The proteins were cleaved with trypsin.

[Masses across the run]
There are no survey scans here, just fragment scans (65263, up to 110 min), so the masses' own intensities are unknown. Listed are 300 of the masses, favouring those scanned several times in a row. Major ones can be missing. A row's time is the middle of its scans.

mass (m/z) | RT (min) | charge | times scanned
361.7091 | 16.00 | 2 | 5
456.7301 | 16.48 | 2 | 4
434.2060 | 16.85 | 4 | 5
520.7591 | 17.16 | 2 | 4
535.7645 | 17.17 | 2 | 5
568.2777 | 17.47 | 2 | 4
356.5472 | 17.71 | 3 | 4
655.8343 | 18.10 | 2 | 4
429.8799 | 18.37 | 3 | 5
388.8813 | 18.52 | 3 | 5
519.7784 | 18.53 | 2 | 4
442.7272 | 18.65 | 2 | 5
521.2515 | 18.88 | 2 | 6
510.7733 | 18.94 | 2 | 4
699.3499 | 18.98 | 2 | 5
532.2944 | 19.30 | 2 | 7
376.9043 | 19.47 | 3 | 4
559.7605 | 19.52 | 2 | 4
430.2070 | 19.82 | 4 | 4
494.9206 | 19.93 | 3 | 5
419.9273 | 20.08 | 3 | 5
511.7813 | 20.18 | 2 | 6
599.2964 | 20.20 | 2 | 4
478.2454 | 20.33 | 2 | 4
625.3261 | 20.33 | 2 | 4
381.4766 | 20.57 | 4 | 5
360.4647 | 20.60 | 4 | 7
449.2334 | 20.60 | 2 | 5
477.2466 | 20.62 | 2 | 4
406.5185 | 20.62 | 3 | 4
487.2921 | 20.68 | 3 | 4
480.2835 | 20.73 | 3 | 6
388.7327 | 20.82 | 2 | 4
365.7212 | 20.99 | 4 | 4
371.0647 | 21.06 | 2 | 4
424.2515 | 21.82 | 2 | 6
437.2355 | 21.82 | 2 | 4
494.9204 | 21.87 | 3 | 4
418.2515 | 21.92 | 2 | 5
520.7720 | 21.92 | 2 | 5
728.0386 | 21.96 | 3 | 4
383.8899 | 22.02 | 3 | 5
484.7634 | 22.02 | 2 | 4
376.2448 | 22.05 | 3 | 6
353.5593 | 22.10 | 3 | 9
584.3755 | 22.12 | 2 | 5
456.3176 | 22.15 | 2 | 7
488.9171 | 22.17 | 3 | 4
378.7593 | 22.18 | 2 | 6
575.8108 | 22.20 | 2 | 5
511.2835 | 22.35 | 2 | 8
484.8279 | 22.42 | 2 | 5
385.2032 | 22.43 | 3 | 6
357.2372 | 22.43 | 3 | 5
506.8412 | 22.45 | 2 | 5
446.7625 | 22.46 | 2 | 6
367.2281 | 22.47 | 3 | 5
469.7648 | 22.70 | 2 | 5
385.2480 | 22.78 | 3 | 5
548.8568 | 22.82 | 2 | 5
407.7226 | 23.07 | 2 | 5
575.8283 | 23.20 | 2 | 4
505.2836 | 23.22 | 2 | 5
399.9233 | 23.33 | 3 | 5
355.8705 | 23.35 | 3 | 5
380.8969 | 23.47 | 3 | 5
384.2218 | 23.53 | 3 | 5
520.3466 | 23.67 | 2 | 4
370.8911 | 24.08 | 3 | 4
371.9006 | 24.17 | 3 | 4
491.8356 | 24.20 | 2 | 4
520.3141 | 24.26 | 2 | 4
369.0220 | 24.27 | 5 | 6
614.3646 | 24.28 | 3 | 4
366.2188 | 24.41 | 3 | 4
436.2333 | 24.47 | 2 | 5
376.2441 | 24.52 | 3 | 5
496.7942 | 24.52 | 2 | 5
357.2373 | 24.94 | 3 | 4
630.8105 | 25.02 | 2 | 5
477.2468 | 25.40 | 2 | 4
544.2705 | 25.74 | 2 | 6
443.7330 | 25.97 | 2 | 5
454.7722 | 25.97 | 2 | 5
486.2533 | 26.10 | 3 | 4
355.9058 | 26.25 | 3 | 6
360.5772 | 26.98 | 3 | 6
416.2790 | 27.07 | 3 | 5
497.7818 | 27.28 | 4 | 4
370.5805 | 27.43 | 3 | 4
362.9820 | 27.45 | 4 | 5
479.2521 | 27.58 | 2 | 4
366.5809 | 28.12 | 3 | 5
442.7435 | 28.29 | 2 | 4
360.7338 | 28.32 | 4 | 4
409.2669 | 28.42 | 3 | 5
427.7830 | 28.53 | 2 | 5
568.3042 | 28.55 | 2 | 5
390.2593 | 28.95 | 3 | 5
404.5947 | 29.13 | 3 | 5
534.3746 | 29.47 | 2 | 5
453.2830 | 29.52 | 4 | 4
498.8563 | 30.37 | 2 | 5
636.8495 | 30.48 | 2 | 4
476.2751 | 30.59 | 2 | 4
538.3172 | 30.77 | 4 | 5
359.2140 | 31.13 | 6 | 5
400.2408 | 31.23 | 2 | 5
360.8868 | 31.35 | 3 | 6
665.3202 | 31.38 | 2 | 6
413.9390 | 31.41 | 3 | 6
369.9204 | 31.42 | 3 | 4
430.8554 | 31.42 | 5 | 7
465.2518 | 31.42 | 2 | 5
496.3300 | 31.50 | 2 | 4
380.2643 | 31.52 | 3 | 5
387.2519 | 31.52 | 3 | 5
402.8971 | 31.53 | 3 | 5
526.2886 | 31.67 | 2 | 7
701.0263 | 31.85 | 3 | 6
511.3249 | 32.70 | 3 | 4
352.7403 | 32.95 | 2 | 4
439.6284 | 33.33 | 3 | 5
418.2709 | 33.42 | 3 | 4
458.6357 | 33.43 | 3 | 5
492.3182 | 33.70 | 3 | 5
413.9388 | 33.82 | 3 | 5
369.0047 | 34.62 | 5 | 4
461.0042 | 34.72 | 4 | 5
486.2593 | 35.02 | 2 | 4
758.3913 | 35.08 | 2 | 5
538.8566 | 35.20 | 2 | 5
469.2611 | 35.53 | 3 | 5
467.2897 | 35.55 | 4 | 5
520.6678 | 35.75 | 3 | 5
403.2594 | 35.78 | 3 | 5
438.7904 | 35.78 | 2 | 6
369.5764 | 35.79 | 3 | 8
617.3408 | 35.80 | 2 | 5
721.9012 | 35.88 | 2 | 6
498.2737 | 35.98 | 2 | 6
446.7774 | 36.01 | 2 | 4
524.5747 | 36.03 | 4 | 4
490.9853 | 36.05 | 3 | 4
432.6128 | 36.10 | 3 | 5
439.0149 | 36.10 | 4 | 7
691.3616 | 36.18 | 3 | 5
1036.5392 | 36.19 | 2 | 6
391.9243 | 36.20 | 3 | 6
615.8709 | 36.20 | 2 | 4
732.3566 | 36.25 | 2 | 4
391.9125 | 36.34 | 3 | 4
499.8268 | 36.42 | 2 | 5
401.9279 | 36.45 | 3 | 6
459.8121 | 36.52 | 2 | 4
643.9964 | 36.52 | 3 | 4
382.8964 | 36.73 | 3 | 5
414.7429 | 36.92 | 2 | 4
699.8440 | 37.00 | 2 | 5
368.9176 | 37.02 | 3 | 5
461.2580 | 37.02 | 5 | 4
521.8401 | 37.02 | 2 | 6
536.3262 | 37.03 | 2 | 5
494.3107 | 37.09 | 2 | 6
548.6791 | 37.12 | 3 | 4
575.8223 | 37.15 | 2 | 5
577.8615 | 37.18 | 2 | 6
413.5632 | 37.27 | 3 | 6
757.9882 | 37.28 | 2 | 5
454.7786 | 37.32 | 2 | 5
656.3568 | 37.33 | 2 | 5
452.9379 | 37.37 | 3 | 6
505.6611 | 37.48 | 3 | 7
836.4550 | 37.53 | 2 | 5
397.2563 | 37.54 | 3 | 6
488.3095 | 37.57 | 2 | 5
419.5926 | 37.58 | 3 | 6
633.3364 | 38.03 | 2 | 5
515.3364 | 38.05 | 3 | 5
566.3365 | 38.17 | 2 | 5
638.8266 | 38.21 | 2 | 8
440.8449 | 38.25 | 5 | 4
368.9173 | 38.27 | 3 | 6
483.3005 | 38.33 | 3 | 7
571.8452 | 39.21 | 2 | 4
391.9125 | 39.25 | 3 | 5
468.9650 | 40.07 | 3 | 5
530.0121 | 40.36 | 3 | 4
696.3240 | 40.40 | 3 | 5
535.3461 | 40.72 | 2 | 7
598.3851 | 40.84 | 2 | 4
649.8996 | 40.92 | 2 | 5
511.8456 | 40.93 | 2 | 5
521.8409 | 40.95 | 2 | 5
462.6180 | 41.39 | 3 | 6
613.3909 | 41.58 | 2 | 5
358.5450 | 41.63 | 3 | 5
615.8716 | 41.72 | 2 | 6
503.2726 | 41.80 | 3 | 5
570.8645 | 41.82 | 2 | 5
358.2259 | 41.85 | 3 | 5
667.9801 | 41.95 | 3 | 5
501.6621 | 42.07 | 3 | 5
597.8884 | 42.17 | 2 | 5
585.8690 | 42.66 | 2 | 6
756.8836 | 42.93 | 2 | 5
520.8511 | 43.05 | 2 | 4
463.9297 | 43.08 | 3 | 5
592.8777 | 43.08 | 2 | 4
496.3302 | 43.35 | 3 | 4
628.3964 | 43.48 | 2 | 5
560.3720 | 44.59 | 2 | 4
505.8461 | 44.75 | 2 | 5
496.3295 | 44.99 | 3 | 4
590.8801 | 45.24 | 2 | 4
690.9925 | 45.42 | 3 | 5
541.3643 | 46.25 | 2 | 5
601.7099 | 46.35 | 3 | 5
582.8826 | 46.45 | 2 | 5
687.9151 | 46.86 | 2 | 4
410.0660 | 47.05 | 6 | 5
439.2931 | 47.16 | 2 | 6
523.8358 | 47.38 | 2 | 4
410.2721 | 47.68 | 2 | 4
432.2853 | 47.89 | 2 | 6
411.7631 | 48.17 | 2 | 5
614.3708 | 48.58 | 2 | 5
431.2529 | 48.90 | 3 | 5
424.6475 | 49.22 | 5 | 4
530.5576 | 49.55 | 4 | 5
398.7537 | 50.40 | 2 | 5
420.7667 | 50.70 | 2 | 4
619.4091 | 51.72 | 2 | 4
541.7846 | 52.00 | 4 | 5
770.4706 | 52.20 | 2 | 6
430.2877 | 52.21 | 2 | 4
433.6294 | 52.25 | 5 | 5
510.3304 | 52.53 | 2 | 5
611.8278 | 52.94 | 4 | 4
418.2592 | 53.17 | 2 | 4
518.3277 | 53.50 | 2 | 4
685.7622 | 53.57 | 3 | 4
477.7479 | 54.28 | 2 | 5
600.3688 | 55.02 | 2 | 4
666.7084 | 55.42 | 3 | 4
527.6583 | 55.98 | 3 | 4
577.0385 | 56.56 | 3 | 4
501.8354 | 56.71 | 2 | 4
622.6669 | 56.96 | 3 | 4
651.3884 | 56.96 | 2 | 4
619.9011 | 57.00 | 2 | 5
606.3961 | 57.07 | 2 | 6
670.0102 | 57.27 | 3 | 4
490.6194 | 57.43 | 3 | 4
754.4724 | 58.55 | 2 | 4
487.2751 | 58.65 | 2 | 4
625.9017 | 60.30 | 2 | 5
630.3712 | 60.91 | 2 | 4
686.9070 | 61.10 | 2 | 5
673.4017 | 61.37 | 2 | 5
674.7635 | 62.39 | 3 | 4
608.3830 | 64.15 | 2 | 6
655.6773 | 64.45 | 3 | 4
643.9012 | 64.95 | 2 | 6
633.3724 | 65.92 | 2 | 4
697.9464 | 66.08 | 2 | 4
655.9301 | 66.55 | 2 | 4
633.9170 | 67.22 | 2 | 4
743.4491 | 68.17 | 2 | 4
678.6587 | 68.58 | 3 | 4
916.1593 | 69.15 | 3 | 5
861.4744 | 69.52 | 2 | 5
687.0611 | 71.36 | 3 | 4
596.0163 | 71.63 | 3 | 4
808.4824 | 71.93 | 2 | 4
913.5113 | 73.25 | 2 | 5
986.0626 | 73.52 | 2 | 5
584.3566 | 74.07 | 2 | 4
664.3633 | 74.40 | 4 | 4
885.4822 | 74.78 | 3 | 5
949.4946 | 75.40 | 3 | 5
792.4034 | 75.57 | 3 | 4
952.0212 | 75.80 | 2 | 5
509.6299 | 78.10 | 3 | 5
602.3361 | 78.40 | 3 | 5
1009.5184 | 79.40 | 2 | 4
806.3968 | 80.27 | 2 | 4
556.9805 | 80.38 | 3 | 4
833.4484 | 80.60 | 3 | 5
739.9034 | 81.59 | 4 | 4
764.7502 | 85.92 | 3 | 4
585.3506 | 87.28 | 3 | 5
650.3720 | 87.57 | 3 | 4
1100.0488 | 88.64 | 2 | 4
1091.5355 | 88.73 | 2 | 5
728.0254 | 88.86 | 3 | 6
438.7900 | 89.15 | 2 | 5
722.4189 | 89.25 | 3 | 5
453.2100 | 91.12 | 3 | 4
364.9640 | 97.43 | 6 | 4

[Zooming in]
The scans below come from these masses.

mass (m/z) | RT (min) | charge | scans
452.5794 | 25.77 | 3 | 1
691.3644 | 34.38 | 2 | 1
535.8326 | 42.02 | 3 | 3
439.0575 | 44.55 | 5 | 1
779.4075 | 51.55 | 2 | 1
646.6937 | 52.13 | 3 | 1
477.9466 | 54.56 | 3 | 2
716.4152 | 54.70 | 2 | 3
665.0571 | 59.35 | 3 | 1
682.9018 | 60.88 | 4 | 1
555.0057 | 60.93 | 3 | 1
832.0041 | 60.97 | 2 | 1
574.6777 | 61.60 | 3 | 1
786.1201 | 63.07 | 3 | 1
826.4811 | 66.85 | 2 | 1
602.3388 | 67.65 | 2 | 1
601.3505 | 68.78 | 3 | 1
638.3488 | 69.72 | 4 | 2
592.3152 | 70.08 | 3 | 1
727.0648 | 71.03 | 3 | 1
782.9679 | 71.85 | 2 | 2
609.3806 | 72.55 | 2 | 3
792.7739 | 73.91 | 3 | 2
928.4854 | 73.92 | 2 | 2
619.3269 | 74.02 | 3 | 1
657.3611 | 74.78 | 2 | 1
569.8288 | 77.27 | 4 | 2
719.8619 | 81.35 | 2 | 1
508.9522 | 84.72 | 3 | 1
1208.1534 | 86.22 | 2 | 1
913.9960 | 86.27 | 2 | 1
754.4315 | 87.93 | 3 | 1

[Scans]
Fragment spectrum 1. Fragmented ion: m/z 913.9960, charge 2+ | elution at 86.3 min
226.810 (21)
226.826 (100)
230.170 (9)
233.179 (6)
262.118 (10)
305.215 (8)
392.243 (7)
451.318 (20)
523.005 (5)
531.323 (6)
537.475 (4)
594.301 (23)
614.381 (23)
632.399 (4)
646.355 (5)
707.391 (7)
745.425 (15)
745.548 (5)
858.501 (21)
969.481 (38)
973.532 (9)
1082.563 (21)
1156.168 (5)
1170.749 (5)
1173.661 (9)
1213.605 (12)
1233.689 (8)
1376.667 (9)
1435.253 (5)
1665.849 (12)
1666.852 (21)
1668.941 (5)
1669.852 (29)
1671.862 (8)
Peak labels:
* 451.318 = y1
* 614.381 = y2
* 745.425 = y3
* 858.501 = y4
* 973.532 = y5
* 1233.689 = y7
* 392.243 = b1
* 594.301 = b3
* 707.391 = b4
* 969.481 = b6
* 1082.563 = b7
* 1213.605 = b8
* 1376.667 = b9
* 305.215 = whole tag
Proposed peptide: (+304.21)-SSDLFDLMYK(+304.21)
Confidence in the match: firm, 99%

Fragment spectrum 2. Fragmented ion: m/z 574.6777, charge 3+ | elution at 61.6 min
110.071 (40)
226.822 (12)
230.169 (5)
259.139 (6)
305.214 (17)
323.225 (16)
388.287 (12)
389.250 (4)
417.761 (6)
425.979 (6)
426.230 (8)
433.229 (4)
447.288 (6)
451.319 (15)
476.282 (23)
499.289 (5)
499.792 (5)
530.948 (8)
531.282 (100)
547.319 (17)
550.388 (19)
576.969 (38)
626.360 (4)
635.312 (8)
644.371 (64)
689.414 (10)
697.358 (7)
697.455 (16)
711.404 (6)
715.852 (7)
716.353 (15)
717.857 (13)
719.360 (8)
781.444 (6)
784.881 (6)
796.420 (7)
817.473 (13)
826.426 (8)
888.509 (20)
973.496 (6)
Peak labels:
* 451.319 = y1
* 550.388 = y2
* 697.455 = y3
* 417.761 = y4++
* 447.288 = b2
* 689.414 = b4
* 817.473 = b6
* 888.509 = b7
* 110.071 = imm. H
* 305.214 = whole tag
Proposed peptide: (+304.21)-AALEAGAHFVK(+304.21)
Confidence in the match: firm, 99%

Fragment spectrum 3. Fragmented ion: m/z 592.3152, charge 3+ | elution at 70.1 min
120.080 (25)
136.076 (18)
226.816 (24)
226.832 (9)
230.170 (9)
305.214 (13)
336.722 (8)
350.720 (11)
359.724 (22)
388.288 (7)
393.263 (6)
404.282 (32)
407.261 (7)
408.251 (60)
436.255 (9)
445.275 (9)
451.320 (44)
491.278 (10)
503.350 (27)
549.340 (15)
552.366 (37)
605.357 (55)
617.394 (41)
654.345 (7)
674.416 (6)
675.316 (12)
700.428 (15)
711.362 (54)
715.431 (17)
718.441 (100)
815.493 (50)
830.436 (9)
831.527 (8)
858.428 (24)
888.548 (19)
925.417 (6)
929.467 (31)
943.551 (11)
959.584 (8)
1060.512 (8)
Peak labels:
* 451.320 = y1
* 552.366 = y2
* 715.431 = y3
* 491.278 = b2
* 654.345 = b3
* 711.362 = b4
* 858.428 = b5
* 929.467 = b6
* 1060.512 = b7
* 830.436 = a5
* 120.080 = imm. F
* 136.076 = imm. Y
* 305.214 = whole tag
Proposed peptide: (+304.21)-GEYGFAMYTK(+304.21)
Confidence in the match: firm, 99%

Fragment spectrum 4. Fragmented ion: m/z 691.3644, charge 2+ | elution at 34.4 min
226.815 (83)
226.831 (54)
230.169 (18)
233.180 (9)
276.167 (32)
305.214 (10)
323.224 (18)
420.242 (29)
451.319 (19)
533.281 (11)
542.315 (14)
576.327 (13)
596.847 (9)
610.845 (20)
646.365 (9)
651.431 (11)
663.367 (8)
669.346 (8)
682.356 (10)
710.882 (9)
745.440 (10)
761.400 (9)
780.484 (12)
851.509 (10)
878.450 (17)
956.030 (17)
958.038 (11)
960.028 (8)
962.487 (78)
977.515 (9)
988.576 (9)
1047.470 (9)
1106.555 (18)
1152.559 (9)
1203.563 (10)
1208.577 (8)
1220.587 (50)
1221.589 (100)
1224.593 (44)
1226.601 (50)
Peak labels:
* 276.167 = y2
* 962.487 = y9
* 420.242 = b1
* 576.327 = b3
* 663.367 = b4
* 878.450 = b6
* 977.515 = b7
* 1106.555 = b8
* 682.356 = precursor-H2O++
* 305.214 = whole tag
Proposed peptide: (+304.21)-DGVSTNVETR
Confidence in the match: firm, 99%

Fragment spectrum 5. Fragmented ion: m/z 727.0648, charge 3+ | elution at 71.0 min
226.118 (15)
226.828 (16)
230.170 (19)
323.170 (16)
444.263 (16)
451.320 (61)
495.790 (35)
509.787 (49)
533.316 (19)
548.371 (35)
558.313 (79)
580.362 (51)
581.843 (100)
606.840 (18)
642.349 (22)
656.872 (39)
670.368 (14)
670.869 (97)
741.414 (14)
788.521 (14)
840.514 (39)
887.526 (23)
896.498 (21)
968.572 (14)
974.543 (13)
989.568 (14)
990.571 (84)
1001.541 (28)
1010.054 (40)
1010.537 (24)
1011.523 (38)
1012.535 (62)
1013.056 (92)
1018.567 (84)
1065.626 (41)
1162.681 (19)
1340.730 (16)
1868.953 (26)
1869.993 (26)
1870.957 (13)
Peak labels:
* 896.498 = y7
* 1011.523 = y8
* 642.349 = b6++
* 741.414 = b8++
Proposed peptide: (+304.21)-K(+304.21)MNADDVVFTFQR
Confidence in the match: good, 90%
Likely co-fragmented peptide: (+304.21)-RVPETMPPQLFEK(+304.21)/3 at m/z 727.42, with y1 451.320, y2 580.362, y4 840.514, b5 887.526, y5 968.572, b6 1018.567, y6 1065.626, y7 1162.681, b9 1340.730

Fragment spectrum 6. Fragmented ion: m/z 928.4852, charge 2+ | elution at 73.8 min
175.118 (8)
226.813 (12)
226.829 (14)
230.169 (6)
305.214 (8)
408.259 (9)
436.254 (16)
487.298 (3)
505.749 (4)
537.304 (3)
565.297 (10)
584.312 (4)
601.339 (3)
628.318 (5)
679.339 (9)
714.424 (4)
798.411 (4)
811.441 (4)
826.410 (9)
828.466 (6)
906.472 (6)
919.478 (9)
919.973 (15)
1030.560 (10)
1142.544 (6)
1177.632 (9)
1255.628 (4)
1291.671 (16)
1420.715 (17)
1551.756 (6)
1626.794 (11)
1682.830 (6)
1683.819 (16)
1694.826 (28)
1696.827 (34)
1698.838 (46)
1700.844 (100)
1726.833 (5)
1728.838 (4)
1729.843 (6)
Peak labels:
* 175.118 = y1
* 487.298 = y4
* 601.339 = y5
* 714.424 = y6
* 828.466 = y7
* 1030.560 = y9
* 1177.632 = y10
* 1291.671 = y11
* 1420.715 = y12
* 436.254 = b1
* 565.297 = b2
* 679.339 = b3
* 826.410 = b4
* 1142.544 = b7
* 1255.628 = b8
* 584.312 = y5-NH3
* 811.441 = y7-NH3
* 408.259 = a1
* 537.304 = a2
* 798.411 = a4
* 919.478 = precursor-H2O++
* 919.973 = precursor-NH3++
* 305.214 = whole tag
Proposed peptide: (+304.21)-MENFTTNLNQLAR
Confidence in the match: firm, 99%

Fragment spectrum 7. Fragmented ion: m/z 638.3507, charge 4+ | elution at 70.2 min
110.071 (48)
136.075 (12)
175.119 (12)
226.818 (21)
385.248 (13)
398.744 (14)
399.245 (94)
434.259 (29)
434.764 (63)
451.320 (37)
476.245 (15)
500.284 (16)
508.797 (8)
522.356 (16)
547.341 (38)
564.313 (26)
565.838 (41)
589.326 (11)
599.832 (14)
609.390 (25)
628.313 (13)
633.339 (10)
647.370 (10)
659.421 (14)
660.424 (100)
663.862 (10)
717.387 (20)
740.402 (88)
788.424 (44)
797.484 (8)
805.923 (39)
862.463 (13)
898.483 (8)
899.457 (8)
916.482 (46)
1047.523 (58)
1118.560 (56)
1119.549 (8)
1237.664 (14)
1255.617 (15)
Peak labels:
* 451.320 = y1
* 522.356 = y2
* 609.390 = y3
* 434.259 = b1
* 565.838 = b4++
* 647.370 = b5++
* 740.402 = b7++
* 805.923 = b8++
* 862.463 = b9++
* 136.075 = imm. Y
Proposed peptide: (+304.21)-ETYK(+304.21)YADMLAM(+15.99)SAK(+304.21)
Confidence in the match: firm, 99%
Likely co-fragmented peptide: (+304.21)-EILHAMQAQITAER/3 at m/z 639.02, with y1 175.119, y4 476.245, b2 547.341, y5 589.326, b3 660.424, y6 717.387, y7 788.424, b4 797.484, y8 916.482, y9 1047.523, y10 1118.560, y11 1255.617

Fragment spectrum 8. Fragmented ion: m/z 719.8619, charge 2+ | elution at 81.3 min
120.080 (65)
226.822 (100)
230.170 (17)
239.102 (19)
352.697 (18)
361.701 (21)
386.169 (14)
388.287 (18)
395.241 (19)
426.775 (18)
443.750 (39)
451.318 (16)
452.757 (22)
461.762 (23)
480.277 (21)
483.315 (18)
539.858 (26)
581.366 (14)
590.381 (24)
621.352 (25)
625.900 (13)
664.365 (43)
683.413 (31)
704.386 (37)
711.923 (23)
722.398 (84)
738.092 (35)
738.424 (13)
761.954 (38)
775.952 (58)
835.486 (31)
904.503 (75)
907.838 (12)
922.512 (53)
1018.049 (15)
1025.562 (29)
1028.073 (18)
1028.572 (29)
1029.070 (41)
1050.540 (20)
Peak labels:
* 239.102 = y2
* 386.169 = y3
* 621.352 = b4
* 722.398 = b5
* 835.486 = b6
* 922.512 = b7
* 704.386 = b5-H2O
* 904.503 = b7-H2O
* 120.080 = imm. F
Proposed peptide: (+304.21)-TGTGTISMFGY
Confidence in the match: firm, 99%

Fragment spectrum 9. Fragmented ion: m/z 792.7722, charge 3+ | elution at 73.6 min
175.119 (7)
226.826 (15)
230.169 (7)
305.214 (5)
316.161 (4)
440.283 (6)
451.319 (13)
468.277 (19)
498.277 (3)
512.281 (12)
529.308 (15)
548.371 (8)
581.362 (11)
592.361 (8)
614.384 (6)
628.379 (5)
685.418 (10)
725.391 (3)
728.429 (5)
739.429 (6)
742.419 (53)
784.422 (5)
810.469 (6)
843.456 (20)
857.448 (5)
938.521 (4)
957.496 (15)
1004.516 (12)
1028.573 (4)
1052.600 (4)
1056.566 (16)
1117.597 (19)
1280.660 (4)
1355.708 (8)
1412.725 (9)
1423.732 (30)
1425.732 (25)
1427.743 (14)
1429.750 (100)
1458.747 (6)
Peak labels:
* 451.319 = y1
* 614.384 = y2
* 685.418 = y3
* 1052.600 = y7
* 592.361 = b3
* 739.429 = b4
* 810.469 = b5
* 938.521 = b6
* 305.214 = whole tag
Proposed peptide: (+304.21)-TSVFAQGLDTPNGVAYK(+304.21)
Confidence in the match: good, 90%
Likely co-fragmented peptide: (+304.21)-YLFDNVPVGTR/2 at m/z 792.94, with y1 175.119, y5 529.308, b2 581.362, y6 628.379, b3 728.429, y7 742.419, b4 843.456, y8 857.448, b5 957.496, y9 1004.516, b6 1056.566, y10 1117.597

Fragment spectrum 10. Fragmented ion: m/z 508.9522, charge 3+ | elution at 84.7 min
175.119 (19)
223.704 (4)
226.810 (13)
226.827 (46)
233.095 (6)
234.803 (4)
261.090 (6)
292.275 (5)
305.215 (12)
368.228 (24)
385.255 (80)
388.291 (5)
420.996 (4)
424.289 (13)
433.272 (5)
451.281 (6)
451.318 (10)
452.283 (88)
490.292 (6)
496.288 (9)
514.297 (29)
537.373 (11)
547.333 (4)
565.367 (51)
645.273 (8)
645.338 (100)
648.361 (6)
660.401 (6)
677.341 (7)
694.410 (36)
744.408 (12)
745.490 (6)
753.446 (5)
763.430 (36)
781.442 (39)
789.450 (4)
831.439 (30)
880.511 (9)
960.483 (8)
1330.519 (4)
Peak labels:
* 175.119 = y1
* 385.255 = y3
* 514.297 = y4
* 645.338 = y5
* 744.408 = y6
* 831.439 = y7
* 960.483 = y8
* 452.283 = b1
* 565.367 = b2
* 694.410 = b3
* 781.442 = b4
* 880.511 = b5
* 368.228 = y3-NH3
* 496.288 = y4-H2O
* 763.430 = b4-H2O
* 424.289 = a1
* 537.373 = a2
* 753.446 = a4
* 233.095 = ME-CO internal
* 261.090 = ME internal
* 305.215 = whole tag
Proposed peptide: (+304.21)-FIESVMEPLR
Confidence in the match: firm, 99%

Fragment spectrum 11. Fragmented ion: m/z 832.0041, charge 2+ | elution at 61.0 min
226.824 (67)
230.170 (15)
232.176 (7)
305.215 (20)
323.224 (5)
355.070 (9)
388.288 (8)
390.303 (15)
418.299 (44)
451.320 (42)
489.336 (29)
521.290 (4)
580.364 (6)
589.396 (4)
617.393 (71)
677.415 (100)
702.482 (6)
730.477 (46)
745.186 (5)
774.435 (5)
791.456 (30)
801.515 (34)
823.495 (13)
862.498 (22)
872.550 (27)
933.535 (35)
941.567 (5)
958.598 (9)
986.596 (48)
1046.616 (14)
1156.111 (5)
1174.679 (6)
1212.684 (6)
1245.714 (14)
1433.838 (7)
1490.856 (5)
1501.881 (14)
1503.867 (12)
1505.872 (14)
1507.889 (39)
Peak labels:
* 451.320 = y1
* 580.364 = y2
* 677.415 = y3
* 791.456 = y4
* 862.498 = y5
* 933.535 = y6
* 1046.616 = y7
* 1174.679 = y8
* 1245.714 = y9
* 418.299 = b1
* 489.336 = b2
* 617.393 = b3
* 730.477 = b4
* 801.515 = b5
* 872.550 = b6
* 986.596 = b7
* 1212.684 = b9
* 774.435 = y4-NH3
* 390.303 = a1
* 589.396 = a3
* 702.482 = a4
* 958.598 = a7
* 823.495 = precursor-NH3++
* 305.215 = whole tag
Proposed peptide: (+304.21)-LAQIAANPEK(+304.21)
Confidence in the match: firm, 99%

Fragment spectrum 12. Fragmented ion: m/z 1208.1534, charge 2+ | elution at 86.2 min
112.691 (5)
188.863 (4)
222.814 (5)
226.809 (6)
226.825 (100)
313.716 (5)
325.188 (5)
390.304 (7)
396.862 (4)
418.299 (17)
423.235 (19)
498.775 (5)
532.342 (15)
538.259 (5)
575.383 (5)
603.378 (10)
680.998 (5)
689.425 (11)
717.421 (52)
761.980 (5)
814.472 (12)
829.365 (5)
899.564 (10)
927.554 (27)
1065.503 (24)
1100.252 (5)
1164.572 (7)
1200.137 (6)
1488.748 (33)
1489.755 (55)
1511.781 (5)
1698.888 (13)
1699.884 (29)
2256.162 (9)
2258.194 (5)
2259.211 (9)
Peak labels:
* 423.235 = y3
* 538.259 = y4
* 1065.503 = y9
* 1164.572 = y10
* 1488.748 = y13
* 1698.888 = y15
* 418.299 = b1
* 532.342 = b2
* 603.378 = b3
* 717.421 = b4
* 814.472 = b5
* 927.554 = b6
* 390.304 = a1
* 575.383 = a3
* 689.425 = a4
* 899.564 = a6
* 325.188 = NPI internal
* 1489.755 = y13 M+1
Proposed peptide: (+304.21)-LNANPIPVQVPIGMEDTFR
Confidence in the match: firm, 99%

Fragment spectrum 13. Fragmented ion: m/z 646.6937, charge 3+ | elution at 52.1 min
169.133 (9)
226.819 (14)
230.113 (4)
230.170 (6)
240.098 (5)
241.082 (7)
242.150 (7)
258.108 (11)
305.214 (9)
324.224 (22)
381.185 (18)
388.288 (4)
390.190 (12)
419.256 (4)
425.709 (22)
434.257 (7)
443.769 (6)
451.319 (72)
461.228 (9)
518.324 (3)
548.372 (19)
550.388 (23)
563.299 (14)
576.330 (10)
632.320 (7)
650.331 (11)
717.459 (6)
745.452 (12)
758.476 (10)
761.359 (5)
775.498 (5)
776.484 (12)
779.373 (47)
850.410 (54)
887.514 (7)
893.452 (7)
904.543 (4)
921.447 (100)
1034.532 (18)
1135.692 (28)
Peak labels:
* 451.319 = y1
* 550.388 = y2
* 324.224 = y3++
* 776.484 = y4
* 904.543 = y5
* 434.257 = b1
* 563.299 = b2
* 650.331 = b3
* 779.373 = b4
* 850.410 = b5
* 921.447 = b6
* 1034.532 = b7
* 758.476 = y4-H2O
* 887.514 = y5-NH3
* 443.769 = y5-H2O++
* 632.320 = b3-H2O
* 761.359 = b4-H2O
* 893.452 = a6
* 230.113 = QE-CO internal
* 240.098 = QE-H2O internal
* 242.150 = IQ internal
* 258.108 = QE internal
* 305.214 = whole tag
Proposed peptide: (+304.21)-EESEAAIQEPVK(+304.21)
Confidence in the match: firm, 99%

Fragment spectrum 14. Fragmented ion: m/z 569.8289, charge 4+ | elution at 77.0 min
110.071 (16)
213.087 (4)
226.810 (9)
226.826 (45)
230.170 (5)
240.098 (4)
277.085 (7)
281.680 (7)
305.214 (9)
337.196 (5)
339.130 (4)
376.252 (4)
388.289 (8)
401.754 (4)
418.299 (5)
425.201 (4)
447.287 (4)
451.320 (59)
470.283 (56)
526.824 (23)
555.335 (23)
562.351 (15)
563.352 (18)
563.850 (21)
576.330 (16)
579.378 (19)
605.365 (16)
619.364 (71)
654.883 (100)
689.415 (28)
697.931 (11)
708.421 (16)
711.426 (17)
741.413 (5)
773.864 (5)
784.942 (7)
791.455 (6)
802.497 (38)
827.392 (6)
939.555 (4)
Peak labels:
* 451.320 = y1
* 579.378 = y2
* 708.421 = y3
* 376.252 = b1
* 447.287 = b2
* 576.330 = b3
* 689.415 = b4
* 802.497 = b5
* 939.555 = b6
* 470.283 = b6++
* 526.824 = b7++
* 555.335 = b8++
* 619.364 = b9++
* 654.883 = b10++
* 711.426 = b11++
* 784.942 = b12++
* 562.351 = y2-NH3
* 281.680 = y2-NH3++
* 791.455 = y4-CH4SO
* 277.085 = M(+15.99)E internal
* 110.071 = imm. H
* 305.214 = whole tag
Proposed peptide: (+304.21)-AAEIIHIGQAIM(+15.99)EQK(+304.21)
Confidence in the match: firm, 99%

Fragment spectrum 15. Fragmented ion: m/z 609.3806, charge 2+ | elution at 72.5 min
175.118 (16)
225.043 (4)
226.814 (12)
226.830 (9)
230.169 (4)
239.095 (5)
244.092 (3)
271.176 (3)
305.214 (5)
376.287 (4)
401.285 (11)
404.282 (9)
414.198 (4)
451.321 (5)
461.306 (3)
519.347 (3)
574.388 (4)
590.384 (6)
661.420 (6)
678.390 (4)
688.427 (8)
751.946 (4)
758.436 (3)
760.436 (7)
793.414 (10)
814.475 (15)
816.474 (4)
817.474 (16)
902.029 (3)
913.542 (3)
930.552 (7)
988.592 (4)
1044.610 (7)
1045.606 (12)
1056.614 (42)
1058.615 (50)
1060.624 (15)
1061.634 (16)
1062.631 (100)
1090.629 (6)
Peak labels:
* 175.118 = y1
* 401.285 = y3
* 814.475 = y7
* 404.282 = b1
* 461.306 = b2
* 574.388 = b3
* 688.427 = b4
* 817.474 = b5
* 930.552 = b6
* 271.176 = y2-NH3
* 376.287 = a1
* 414.198 = GINE internal
* 305.214 = whole tag
Proposed peptide: (+304.21)-VGINELLR
Confidence in the match: firm, 99%

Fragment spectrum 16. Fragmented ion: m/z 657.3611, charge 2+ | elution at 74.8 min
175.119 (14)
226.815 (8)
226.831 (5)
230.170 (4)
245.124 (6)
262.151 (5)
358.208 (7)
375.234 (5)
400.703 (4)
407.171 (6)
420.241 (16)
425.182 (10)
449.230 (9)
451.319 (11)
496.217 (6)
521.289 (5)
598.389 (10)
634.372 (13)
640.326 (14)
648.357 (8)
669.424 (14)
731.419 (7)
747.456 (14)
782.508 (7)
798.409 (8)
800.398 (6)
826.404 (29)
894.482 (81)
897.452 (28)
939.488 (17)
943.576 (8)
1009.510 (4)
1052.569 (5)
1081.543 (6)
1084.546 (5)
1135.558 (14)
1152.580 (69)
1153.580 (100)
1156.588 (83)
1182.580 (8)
Peak labels:
* 175.119 = y1
* 262.151 = y2
* 375.234 = y3
* 731.419 = y6
* 894.482 = y7
* 420.241 = b1
* 640.326 = b3
* 826.404 = b4
* 939.488 = b5
* 1052.569 = b6
* 245.124 = y2-NH3
* 358.208 = y3-NH3
* 798.409 = a4
* 648.357 = precursor-H2O++
* 407.171 = YGW internal
Proposed peptide: (+304.21)-DYGWILSR
Confidence in the match: firm, 99%
Likely co-fragmented peptide: (+304.21)-ESILLTIPPGSQAGQR/3 at m/z 657.71, with b2 521.289, b3 634.372, b4 747.456, y8 800.398, y9 897.452

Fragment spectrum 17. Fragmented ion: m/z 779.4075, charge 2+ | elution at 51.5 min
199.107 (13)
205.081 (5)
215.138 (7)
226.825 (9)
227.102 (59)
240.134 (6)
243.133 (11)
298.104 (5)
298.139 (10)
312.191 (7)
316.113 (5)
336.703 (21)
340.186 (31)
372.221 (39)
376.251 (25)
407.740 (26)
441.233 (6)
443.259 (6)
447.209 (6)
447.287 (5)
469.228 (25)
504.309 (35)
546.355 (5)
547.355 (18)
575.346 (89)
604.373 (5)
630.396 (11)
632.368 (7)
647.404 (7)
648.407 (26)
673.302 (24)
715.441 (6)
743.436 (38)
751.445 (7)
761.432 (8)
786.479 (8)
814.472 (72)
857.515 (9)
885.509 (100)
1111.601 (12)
Peak labels:
* 205.081 = y2
* 447.209 = y4
* 673.302 = y6
* 376.251 = b1
* 504.309 = b2
* 575.346 = b3
* 743.436 = b5
* 814.472 = b6
* 885.509 = b7
* 1111.601 = b9
* 316.113 = y3-H2O
* 547.355 = a3
* 715.441 = a5
* 786.479 = a6
* 857.515 = a7
* 199.107 = PE-CO internal
* 215.138 = EI-CO internal
* 227.102 = PE internal
* 240.134 = APA internal
* 243.133 = EI internal
* 298.139 = APE internal
* 340.186 = PEI internal
* 469.228 = PEIE internal
Proposed peptide: (+304.21)-AQAPAAAPEIEGE
Confidence in the match: firm, 99%

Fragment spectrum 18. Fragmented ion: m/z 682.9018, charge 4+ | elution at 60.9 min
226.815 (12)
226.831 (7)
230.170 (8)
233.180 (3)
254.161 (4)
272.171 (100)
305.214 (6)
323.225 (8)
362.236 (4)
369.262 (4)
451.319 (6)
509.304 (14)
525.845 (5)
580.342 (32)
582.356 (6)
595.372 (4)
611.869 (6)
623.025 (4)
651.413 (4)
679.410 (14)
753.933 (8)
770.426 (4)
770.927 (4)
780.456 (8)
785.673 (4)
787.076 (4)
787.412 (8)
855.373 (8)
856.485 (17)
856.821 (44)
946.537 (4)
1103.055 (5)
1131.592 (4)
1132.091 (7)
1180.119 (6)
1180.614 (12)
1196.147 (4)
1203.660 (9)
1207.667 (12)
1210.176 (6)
Peak labels:
* 451.319 = y1
* 582.356 = y2
* 595.372 = y8++
* 753.933 = y11++
* 369.262 = b1++
* 525.845 = b4++
* 611.869 = b6++
* 770.426 = b9++
* 305.214 = whole tag
* 770.927 = b9++ M+1
Proposed peptide: (+304.21)-K(+304.21)ALEGDTSEIGRPAIMK(+304.21)
Confidence in the match: good, 90%

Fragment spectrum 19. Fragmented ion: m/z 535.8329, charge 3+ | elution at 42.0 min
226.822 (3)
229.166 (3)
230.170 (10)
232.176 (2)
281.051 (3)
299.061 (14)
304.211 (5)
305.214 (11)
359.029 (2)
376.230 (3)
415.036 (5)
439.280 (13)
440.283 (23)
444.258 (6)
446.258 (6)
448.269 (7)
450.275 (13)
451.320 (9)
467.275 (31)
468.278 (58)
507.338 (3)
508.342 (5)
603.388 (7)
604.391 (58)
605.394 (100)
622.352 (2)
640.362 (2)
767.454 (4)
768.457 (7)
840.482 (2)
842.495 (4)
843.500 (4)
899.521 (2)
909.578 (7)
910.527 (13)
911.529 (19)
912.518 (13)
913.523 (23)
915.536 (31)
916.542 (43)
Peak labels: none made
Proposed peptide: unknown

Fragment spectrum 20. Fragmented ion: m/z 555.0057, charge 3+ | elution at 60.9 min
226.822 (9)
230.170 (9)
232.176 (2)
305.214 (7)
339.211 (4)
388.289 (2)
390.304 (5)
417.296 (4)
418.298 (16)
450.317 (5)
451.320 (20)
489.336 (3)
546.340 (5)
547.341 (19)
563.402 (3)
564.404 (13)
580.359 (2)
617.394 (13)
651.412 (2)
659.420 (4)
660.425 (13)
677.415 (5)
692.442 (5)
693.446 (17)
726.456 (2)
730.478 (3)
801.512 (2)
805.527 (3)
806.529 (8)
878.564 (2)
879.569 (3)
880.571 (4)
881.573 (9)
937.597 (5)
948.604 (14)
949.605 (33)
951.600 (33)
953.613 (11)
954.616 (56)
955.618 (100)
Same neutral mass as scan 11, at another charge and at about the same time. Recurring here: scan 11's b1, b2, b3, b4, b5, y1, y2 and y3.
Peak labels:
* 451.320 = y1
* 580.359 = y2
* 677.415 = y3
* 339.211 = y3++
* 418.298 = b1
* 489.336 = b2
* 617.394 = b3
* 730.478 = b4
* 801.512 = b5
* 390.304 = a1
* 305.214 = whole tag
Proposed peptide: (+304.21)-LAQIAANPEK(+304.21)
Confidence in the match: firm, 99%

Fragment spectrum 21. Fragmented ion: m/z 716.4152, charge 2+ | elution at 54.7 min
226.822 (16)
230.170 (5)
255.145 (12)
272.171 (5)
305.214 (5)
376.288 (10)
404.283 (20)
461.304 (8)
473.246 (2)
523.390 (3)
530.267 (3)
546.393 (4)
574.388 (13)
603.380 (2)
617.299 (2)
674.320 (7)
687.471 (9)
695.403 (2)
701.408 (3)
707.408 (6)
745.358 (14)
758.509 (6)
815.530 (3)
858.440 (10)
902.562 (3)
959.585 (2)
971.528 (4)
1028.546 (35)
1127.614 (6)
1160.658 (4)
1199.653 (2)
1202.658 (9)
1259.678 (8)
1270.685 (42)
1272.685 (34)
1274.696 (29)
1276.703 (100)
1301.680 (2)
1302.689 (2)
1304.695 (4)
Peak labels:
* 272.171 = y2
* 473.246 = y5
* 530.267 = y6
* 617.299 = y7
* 674.320 = y8
* 745.358 = y9
* 858.440 = y10
* 971.528 = y11
* 1028.546 = y12
* 404.283 = b1
* 461.304 = b2
* 574.388 = b3
* 687.471 = b4
* 758.509 = b5
* 815.530 = b6
* 902.562 = b7
* 959.585 = b8
* 1160.658 = b11
* 255.145 = y2-NH3
* 376.288 = a1
* 546.393 = a3
* 707.408 = precursor-H2O++
* 305.214 = whole tag
Proposed peptide: (+304.21)-VGLIAGSGGGSPR
Confidence in the match: firm, 99%

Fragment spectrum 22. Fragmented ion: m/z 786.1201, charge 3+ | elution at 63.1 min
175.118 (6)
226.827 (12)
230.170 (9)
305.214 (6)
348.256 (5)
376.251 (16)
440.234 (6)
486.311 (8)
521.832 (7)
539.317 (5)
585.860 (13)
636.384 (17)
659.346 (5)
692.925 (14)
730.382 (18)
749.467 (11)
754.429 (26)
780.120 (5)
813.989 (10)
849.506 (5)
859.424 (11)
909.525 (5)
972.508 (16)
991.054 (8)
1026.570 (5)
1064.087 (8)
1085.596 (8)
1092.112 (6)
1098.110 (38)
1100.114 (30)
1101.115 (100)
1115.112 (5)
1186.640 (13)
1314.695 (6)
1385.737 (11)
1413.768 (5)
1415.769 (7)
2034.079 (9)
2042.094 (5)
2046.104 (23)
Peak labels:
* 175.118 = y1
* 659.346 = y6
* 730.382 = y7
* 859.424 = y8
* 972.508 = y9
* 1085.596 = y10
* 1186.640 = y11
* 1314.695 = y12
* 1385.737 = y13
* 909.525 = y14++
* 991.054 = y15++
* 376.251 = b1
* 539.317 = b2
* 486.311 = b3++
* 521.832 = b4++
* 585.860 = b5++
* 636.384 = b6++
* 692.925 = b7++
* 749.467 = b8++
* 813.989 = b9++
* 849.506 = b10++
* 348.256 = a1
* 780.120 = precursor-H2O+++
* 305.214 = whole tag
Proposed peptide: (+304.21)-AYK(+304.21)AQTILEAQGEVAR
Confidence in the match: firm, 99%

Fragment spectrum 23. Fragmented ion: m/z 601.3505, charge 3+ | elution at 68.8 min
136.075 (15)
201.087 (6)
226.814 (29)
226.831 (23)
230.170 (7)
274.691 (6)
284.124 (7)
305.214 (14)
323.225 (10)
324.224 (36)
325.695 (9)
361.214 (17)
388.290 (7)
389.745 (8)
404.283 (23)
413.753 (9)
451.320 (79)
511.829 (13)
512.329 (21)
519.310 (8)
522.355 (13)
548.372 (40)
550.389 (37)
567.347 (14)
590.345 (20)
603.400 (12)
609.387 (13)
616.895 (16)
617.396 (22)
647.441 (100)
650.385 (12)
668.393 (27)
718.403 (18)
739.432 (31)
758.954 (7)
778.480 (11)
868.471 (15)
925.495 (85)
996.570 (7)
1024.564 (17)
Peak labels:
* 451.320 = y1
* 550.389 = y2
* 647.441 = y3
* 324.224 = y3++
* 778.480 = y4
* 389.745 = y4++
* 404.283 = b1
* 567.347 = b2
* 668.393 = b3
* 739.432 = b4
* 868.471 = b5
* 925.495 = b6
* 1024.564 = b7
* 650.385 = b3-H2O
* 996.570 = a7
* 201.087 = AE internal
* 136.075 = imm. Y
* 305.214 = whole tag
Proposed peptide: (+304.21)-VYTAEGVMPVK(+304.21)
Confidence in the match: firm, 99%

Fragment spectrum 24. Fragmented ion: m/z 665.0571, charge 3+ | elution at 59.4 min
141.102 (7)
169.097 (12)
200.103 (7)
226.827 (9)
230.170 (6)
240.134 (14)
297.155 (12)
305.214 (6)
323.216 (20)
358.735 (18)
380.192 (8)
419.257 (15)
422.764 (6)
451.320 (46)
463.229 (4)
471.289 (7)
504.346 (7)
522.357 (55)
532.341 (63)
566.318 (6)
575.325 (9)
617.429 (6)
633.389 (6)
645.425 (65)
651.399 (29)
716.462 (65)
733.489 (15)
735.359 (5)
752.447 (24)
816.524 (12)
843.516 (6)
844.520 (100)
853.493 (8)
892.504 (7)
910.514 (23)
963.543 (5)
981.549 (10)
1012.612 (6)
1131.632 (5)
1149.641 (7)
Peak labels:
* 451.320 = y1
* 522.357 = y2
* 651.399 = y3
* 752.447 = y4
* 853.493 = y5
* 910.514 = y6
* 981.549 = y7
* 1149.641 = y9
* 575.325 = y9++
* 419.257 = b1
* 532.341 = b2
* 645.425 = b3
* 716.462 = b4
* 844.520 = b5
* 1012.612 = b7
* 633.389 = y3-H2O
* 892.504 = y6-H2O
* 963.543 = y7-H2O
* 1131.632 = y9-H2O
* 566.318 = y9-H2O++
* 504.346 = a2
* 617.429 = a3
* 816.524 = a5
* 141.102 = PA-CO internal
* 169.097 = PA internal
* 200.103 = AQ internal
* 240.134 = PAA internal
* 297.155 = AQP internal
* 305.214 = whole tag
Proposed peptide: (+304.21)-NLLAQPAAGTTEAK(+304.21)
Confidence in the match: firm, 99%

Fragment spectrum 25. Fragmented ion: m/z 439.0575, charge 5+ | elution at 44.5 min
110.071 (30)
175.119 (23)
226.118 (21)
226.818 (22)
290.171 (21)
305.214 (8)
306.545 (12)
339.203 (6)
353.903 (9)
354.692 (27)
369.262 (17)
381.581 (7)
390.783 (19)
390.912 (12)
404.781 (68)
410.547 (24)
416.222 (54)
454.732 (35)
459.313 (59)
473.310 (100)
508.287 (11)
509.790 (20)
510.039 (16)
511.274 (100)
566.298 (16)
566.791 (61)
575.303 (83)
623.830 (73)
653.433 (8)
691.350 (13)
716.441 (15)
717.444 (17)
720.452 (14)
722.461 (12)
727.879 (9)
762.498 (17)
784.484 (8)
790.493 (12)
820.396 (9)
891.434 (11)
Peak labels:
* 175.119 = y1
* 290.171 = y4++
* 354.692 = y5++
* 454.732 = y7++
* 511.274 = y8++
* 575.303 = y9++
* 623.830 = y10++
* 416.222 = y10+++
* 727.879 = y12++
* 369.262 = b1++
* 404.781 = b2++
* 473.310 = b3++
* 390.912 = b5+++
* 691.350 = y5-NH3
* 820.396 = y6-NH3
* 891.434 = y7-NH3
* 566.298 = y9-H2O++
* 566.791 = y9-NH3++
* 226.118 = PQ internal
* 339.203 = PQL internal
* 110.071 = imm. H
* 305.214 = whole tag
Proposed peptide: (+304.21)-K(+304.21)AHPQLAEEFTRR
Confidence in the match: firm, 99%

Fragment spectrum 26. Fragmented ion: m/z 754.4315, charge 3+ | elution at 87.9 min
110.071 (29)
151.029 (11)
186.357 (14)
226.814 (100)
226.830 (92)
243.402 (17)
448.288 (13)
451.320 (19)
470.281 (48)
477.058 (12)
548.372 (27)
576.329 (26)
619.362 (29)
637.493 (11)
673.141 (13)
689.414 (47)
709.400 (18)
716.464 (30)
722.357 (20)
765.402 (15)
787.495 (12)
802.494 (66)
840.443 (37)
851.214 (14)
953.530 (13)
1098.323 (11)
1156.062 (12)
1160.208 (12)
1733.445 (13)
Compared with scan 14, the neutral mass is about 15.01 Da lighter. Shared peaks include that scan's b3, b4, b5, b6++, b9++ and y1.
Peak labels:
* 451.320 = y1
* 709.400 = y3
* 840.443 = y4
* 953.530 = y5
* 576.329 = b3
* 689.414 = b4
* 802.494 = b5
* 470.281 = b6++
* 619.362 = b9++
* 110.071 = imm. H
Proposed peptide: (+304.21)-AAEIIHIGQAIMEQ(+0.98)K(+304.21)
Confidence in the match: firm, 98%

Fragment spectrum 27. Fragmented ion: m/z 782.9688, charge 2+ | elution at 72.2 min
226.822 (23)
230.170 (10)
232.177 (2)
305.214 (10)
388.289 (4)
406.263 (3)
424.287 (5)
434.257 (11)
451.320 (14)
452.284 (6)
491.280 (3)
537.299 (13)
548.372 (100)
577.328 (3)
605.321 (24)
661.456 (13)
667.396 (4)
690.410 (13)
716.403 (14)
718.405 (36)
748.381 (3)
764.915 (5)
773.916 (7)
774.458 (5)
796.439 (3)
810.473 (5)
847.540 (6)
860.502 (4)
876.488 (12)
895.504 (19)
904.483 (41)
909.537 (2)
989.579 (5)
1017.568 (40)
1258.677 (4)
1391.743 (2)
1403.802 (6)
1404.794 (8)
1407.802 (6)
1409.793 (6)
Peak labels:
* 451.320 = y1
* 548.372 = y2
* 661.456 = y3
* 847.540 = y4
* 434.257 = b1
* 491.280 = b2
* 605.321 = b3
* 718.405 = b4
* 904.483 = b5
* 1017.568 = b6
* 406.263 = a1
* 577.328 = a3
* 690.410 = a4
* 876.488 = a5
* 989.579 = a6
* 774.458 = precursor-NH3++
* 305.214 = whole tag
Proposed peptide: (+304.21)-EGNIWIPK(+304.21)
Confidence in the match: firm, 99%

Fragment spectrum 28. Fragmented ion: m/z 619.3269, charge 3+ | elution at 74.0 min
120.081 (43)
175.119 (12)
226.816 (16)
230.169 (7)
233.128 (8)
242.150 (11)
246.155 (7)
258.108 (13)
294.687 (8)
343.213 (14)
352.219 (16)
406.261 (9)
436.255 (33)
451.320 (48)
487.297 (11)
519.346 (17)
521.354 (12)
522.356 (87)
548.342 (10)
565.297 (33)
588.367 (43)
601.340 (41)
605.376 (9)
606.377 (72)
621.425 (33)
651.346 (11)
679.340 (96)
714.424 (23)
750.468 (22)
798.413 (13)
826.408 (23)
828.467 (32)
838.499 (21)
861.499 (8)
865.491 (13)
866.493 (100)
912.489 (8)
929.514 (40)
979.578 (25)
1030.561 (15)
The same neutral mass as scan 6, in a different charge state and at about the same time. Recurring here: that scan's b3, b4, y1, y4, y5, y6, y7 and y9.
Peak labels:
* 175.119 = y1
* 246.155 = y2
* 487.297 = y4
* 601.340 = y5
* 714.424 = y6
* 828.467 = y7
* 929.514 = y8
* 1030.561 = y9
* 436.255 = b1
* 565.297 = b2
* 679.340 = b3
* 826.408 = b4
* 912.489 = y8-NH3
* 651.346 = a3
* 798.413 = a4
* 242.150 = QL internal
* 120.081 = imm. F
Proposed peptide: (+304.21)-MENFTTNLNQLAR
Confidence in the match: firm, 99%
Likely co-fragmented peptide: (+304.21)-TLSPYLQEVAK(+304.21)/3 at m/z 619.70, with y1 451.320, b2 519.346, y2 522.356, b3 606.377, y3 621.425, y4 750.468, b5 866.493, b6 979.578

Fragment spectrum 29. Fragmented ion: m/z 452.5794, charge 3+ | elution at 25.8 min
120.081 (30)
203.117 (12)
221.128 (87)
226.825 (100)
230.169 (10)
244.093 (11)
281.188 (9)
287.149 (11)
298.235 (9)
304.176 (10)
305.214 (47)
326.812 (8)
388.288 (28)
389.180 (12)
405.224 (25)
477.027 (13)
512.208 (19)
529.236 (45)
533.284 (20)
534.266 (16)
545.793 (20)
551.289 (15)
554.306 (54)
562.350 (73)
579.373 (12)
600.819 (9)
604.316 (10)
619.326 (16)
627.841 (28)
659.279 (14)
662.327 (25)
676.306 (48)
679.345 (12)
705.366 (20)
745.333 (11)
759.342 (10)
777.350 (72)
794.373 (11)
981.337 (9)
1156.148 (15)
Peak labels:
* 579.373 = y2
* 554.306 = y6++
* 627.841 = y7++
* 405.224 = b3
* 203.117 = b3++
* 534.266 = b4
* 662.327 = b5
* 777.350 = b6
* 389.180 = b6++
* 562.350 = y2-NH3
* 545.793 = y6-NH3++
* 619.326 = y7-NH3++
* 759.342 = b6-H2O
* 221.128 = a2
* 244.093 = QD internal
* 304.176 = FR internal
* 529.236 = REQD internal
* 120.081 = imm. F
* 305.214 = whole tag
Proposed peptide: TFREQDQK(+304.21)
Confidence in the match: firm, 99%

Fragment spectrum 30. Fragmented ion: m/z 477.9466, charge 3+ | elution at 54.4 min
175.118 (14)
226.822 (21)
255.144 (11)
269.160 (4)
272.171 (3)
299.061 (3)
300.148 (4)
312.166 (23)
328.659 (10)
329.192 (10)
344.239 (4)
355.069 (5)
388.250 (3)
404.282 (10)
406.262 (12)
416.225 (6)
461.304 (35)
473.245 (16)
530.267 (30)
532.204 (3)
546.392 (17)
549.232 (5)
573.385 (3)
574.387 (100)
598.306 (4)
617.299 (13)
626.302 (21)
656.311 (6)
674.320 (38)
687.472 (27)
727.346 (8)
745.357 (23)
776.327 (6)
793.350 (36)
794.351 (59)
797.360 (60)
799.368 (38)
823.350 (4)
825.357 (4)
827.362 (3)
Same neutral mass as scan 21, in a different charge state and at about the same time. Shared peaks include scan 21's b3, b4, y2, y5, y6, y7, y8 and y9.
Peak labels:
* 175.118 = y1
* 272.171 = y2
* 416.225 = y4
* 473.245 = y5
* 530.267 = y6
* 617.299 = y7
* 674.320 = y8
* 745.357 = y9
* 404.282 = b1
* 461.304 = b2
* 574.387 = b3
* 687.472 = b4
* 255.144 = y2-NH3
* 300.148 = y7-H2O++
* 656.311 = y8-H2O
* 328.659 = y8-H2O++
* 727.346 = y9-H2O
* 546.392 = a3
Proposed peptide: (+304.21)-VGLIAGSGGGSPR
Confidence in the match: firm, 98%

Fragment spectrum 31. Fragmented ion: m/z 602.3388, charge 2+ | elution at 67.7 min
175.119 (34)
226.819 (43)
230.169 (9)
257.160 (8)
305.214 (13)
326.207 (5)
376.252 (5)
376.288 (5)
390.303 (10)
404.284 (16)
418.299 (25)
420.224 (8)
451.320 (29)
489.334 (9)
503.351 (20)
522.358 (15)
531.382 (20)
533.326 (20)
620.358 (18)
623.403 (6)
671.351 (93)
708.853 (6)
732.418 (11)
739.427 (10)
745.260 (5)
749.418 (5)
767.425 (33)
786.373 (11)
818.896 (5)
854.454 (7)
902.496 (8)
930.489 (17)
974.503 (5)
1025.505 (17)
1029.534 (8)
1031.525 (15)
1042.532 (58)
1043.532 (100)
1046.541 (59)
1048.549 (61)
Peak labels:
* 175.119 = y1
* 671.351 = y5
* 786.373 = y6
* 418.299 = b1
* 533.326 = b2
* 620.358 = b3
* 767.425 = b4
* 930.489 = b5
* 257.160 = y2-NH3
* 420.224 = y3-NH3
* 749.418 = b4-H2O
* 390.303 = a1
* 739.427 = a4
* 902.496 = a5
* 305.214 = whole tag
Proposed peptide: (+304.21)-LDSFYVR
Confidence in the match: firm, 99%

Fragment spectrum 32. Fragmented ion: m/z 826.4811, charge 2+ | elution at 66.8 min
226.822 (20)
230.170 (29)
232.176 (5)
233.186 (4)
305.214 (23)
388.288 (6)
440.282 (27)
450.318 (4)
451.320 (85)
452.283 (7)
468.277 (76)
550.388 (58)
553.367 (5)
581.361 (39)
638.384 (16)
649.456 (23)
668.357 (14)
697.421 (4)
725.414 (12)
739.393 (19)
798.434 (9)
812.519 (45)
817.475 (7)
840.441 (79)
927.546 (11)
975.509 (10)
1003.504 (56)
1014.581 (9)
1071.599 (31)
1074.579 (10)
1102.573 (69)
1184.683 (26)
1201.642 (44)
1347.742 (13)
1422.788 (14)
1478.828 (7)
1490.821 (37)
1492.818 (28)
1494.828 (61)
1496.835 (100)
Peak labels:
* 451.320 = y1
* 550.388 = y2
* 649.456 = y3
* 812.519 = y4
* 927.546 = y5
* 1014.581 = y6
* 1071.599 = y7
* 1184.683 = y8
* 468.277 = b1
* 581.361 = b2
* 638.384 = b3
* 725.414 = b4
* 840.441 = b5
* 1003.504 = b6
* 1102.573 = b7
* 1201.642 = b8
* 440.282 = a1
* 553.367 = a2
* 697.421 = a4
* 975.509 = a6
* 1074.579 = a7
* 817.475 = precursor-H2O++
* 305.214 = whole tag
Proposed peptide: (+304.21)-YLGSDYVVK(+304.21)
Confidence in the match: firm, 99%

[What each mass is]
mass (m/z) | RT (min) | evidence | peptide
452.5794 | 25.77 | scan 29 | TFREQDQK(+304.21)
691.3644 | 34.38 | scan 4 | (+304.21)-DGVSTNVETR
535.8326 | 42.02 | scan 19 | unassigned
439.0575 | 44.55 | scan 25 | (+304.21)-K(+304.21)AHPQLAEEFTRR
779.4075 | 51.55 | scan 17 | (+304.21)-AQAPAAAPEIEGE
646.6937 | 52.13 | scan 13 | (+304.21)-EESEAAIQEPVK(+304.21)
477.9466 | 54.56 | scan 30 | (+304.21)-VGLIAGSGGGSPR
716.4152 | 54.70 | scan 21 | (+304.21)-VGLIAGSGGGSPR
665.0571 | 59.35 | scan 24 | (+304.21)-NLLAQPAAGTTEAK(+304.21)
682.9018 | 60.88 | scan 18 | (+304.21)-K(+304.21)ALEGDTSEIGRPAIMK(+304.21)
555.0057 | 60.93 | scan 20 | (+304.21)-LAQIAANPEK(+304.21)
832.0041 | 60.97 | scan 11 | (+304.21)-LAQIAANPEK(+304.21)
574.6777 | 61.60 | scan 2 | (+304.21)-AALEAGAHFVK(+304.21)
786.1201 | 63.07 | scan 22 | (+304.21)-AYK(+304.21)AQTILEAQGEVAR
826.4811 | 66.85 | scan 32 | (+304.21)-YLGSDYVVK(+304.21)
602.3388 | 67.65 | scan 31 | (+304.21)-LDSFYVR
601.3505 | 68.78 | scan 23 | (+304.21)-VYTAEGVMPVK(+304.21)
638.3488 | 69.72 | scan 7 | (+304.21)-ETYK(+304.21)YADMLAM(+15.99)SAK(+304.21)
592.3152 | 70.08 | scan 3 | (+304.21)-GEYGFAMYTK(+304.21)
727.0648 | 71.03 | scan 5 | (+304.21)-K(+304.21)MNADDVVFTFQR
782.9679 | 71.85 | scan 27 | (+304.21)-EGNIWIPK(+304.21)
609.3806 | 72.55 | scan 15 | (+304.21)-VGINELLR
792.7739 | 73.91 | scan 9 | (+304.21)-TSVFAQGLDTPNGVAYK(+304.21)
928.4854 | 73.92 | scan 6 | (+304.21)-MENFTTNLNQLAR
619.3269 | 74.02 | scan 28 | (+304.21)-MENFTTNLNQLAR
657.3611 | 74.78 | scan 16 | (+304.21)-DYGWILSR
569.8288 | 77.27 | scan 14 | (+304.21)-AAEIIHIGQAIM(+15.99)EQK(+304.21)
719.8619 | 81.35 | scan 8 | (+304.21)-TGTGTISMFGY
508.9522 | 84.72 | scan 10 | (+304.21)-FIESVMEPLR
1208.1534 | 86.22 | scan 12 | (+304.21)-LNANPIPVQVPIGMEDTFR
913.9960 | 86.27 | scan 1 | (+304.21)-SSDLFDLMYK(+304.21)
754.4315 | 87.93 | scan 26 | (+304.21)-AAEIIHIGQAIMEQ(+0.98)K(+304.21)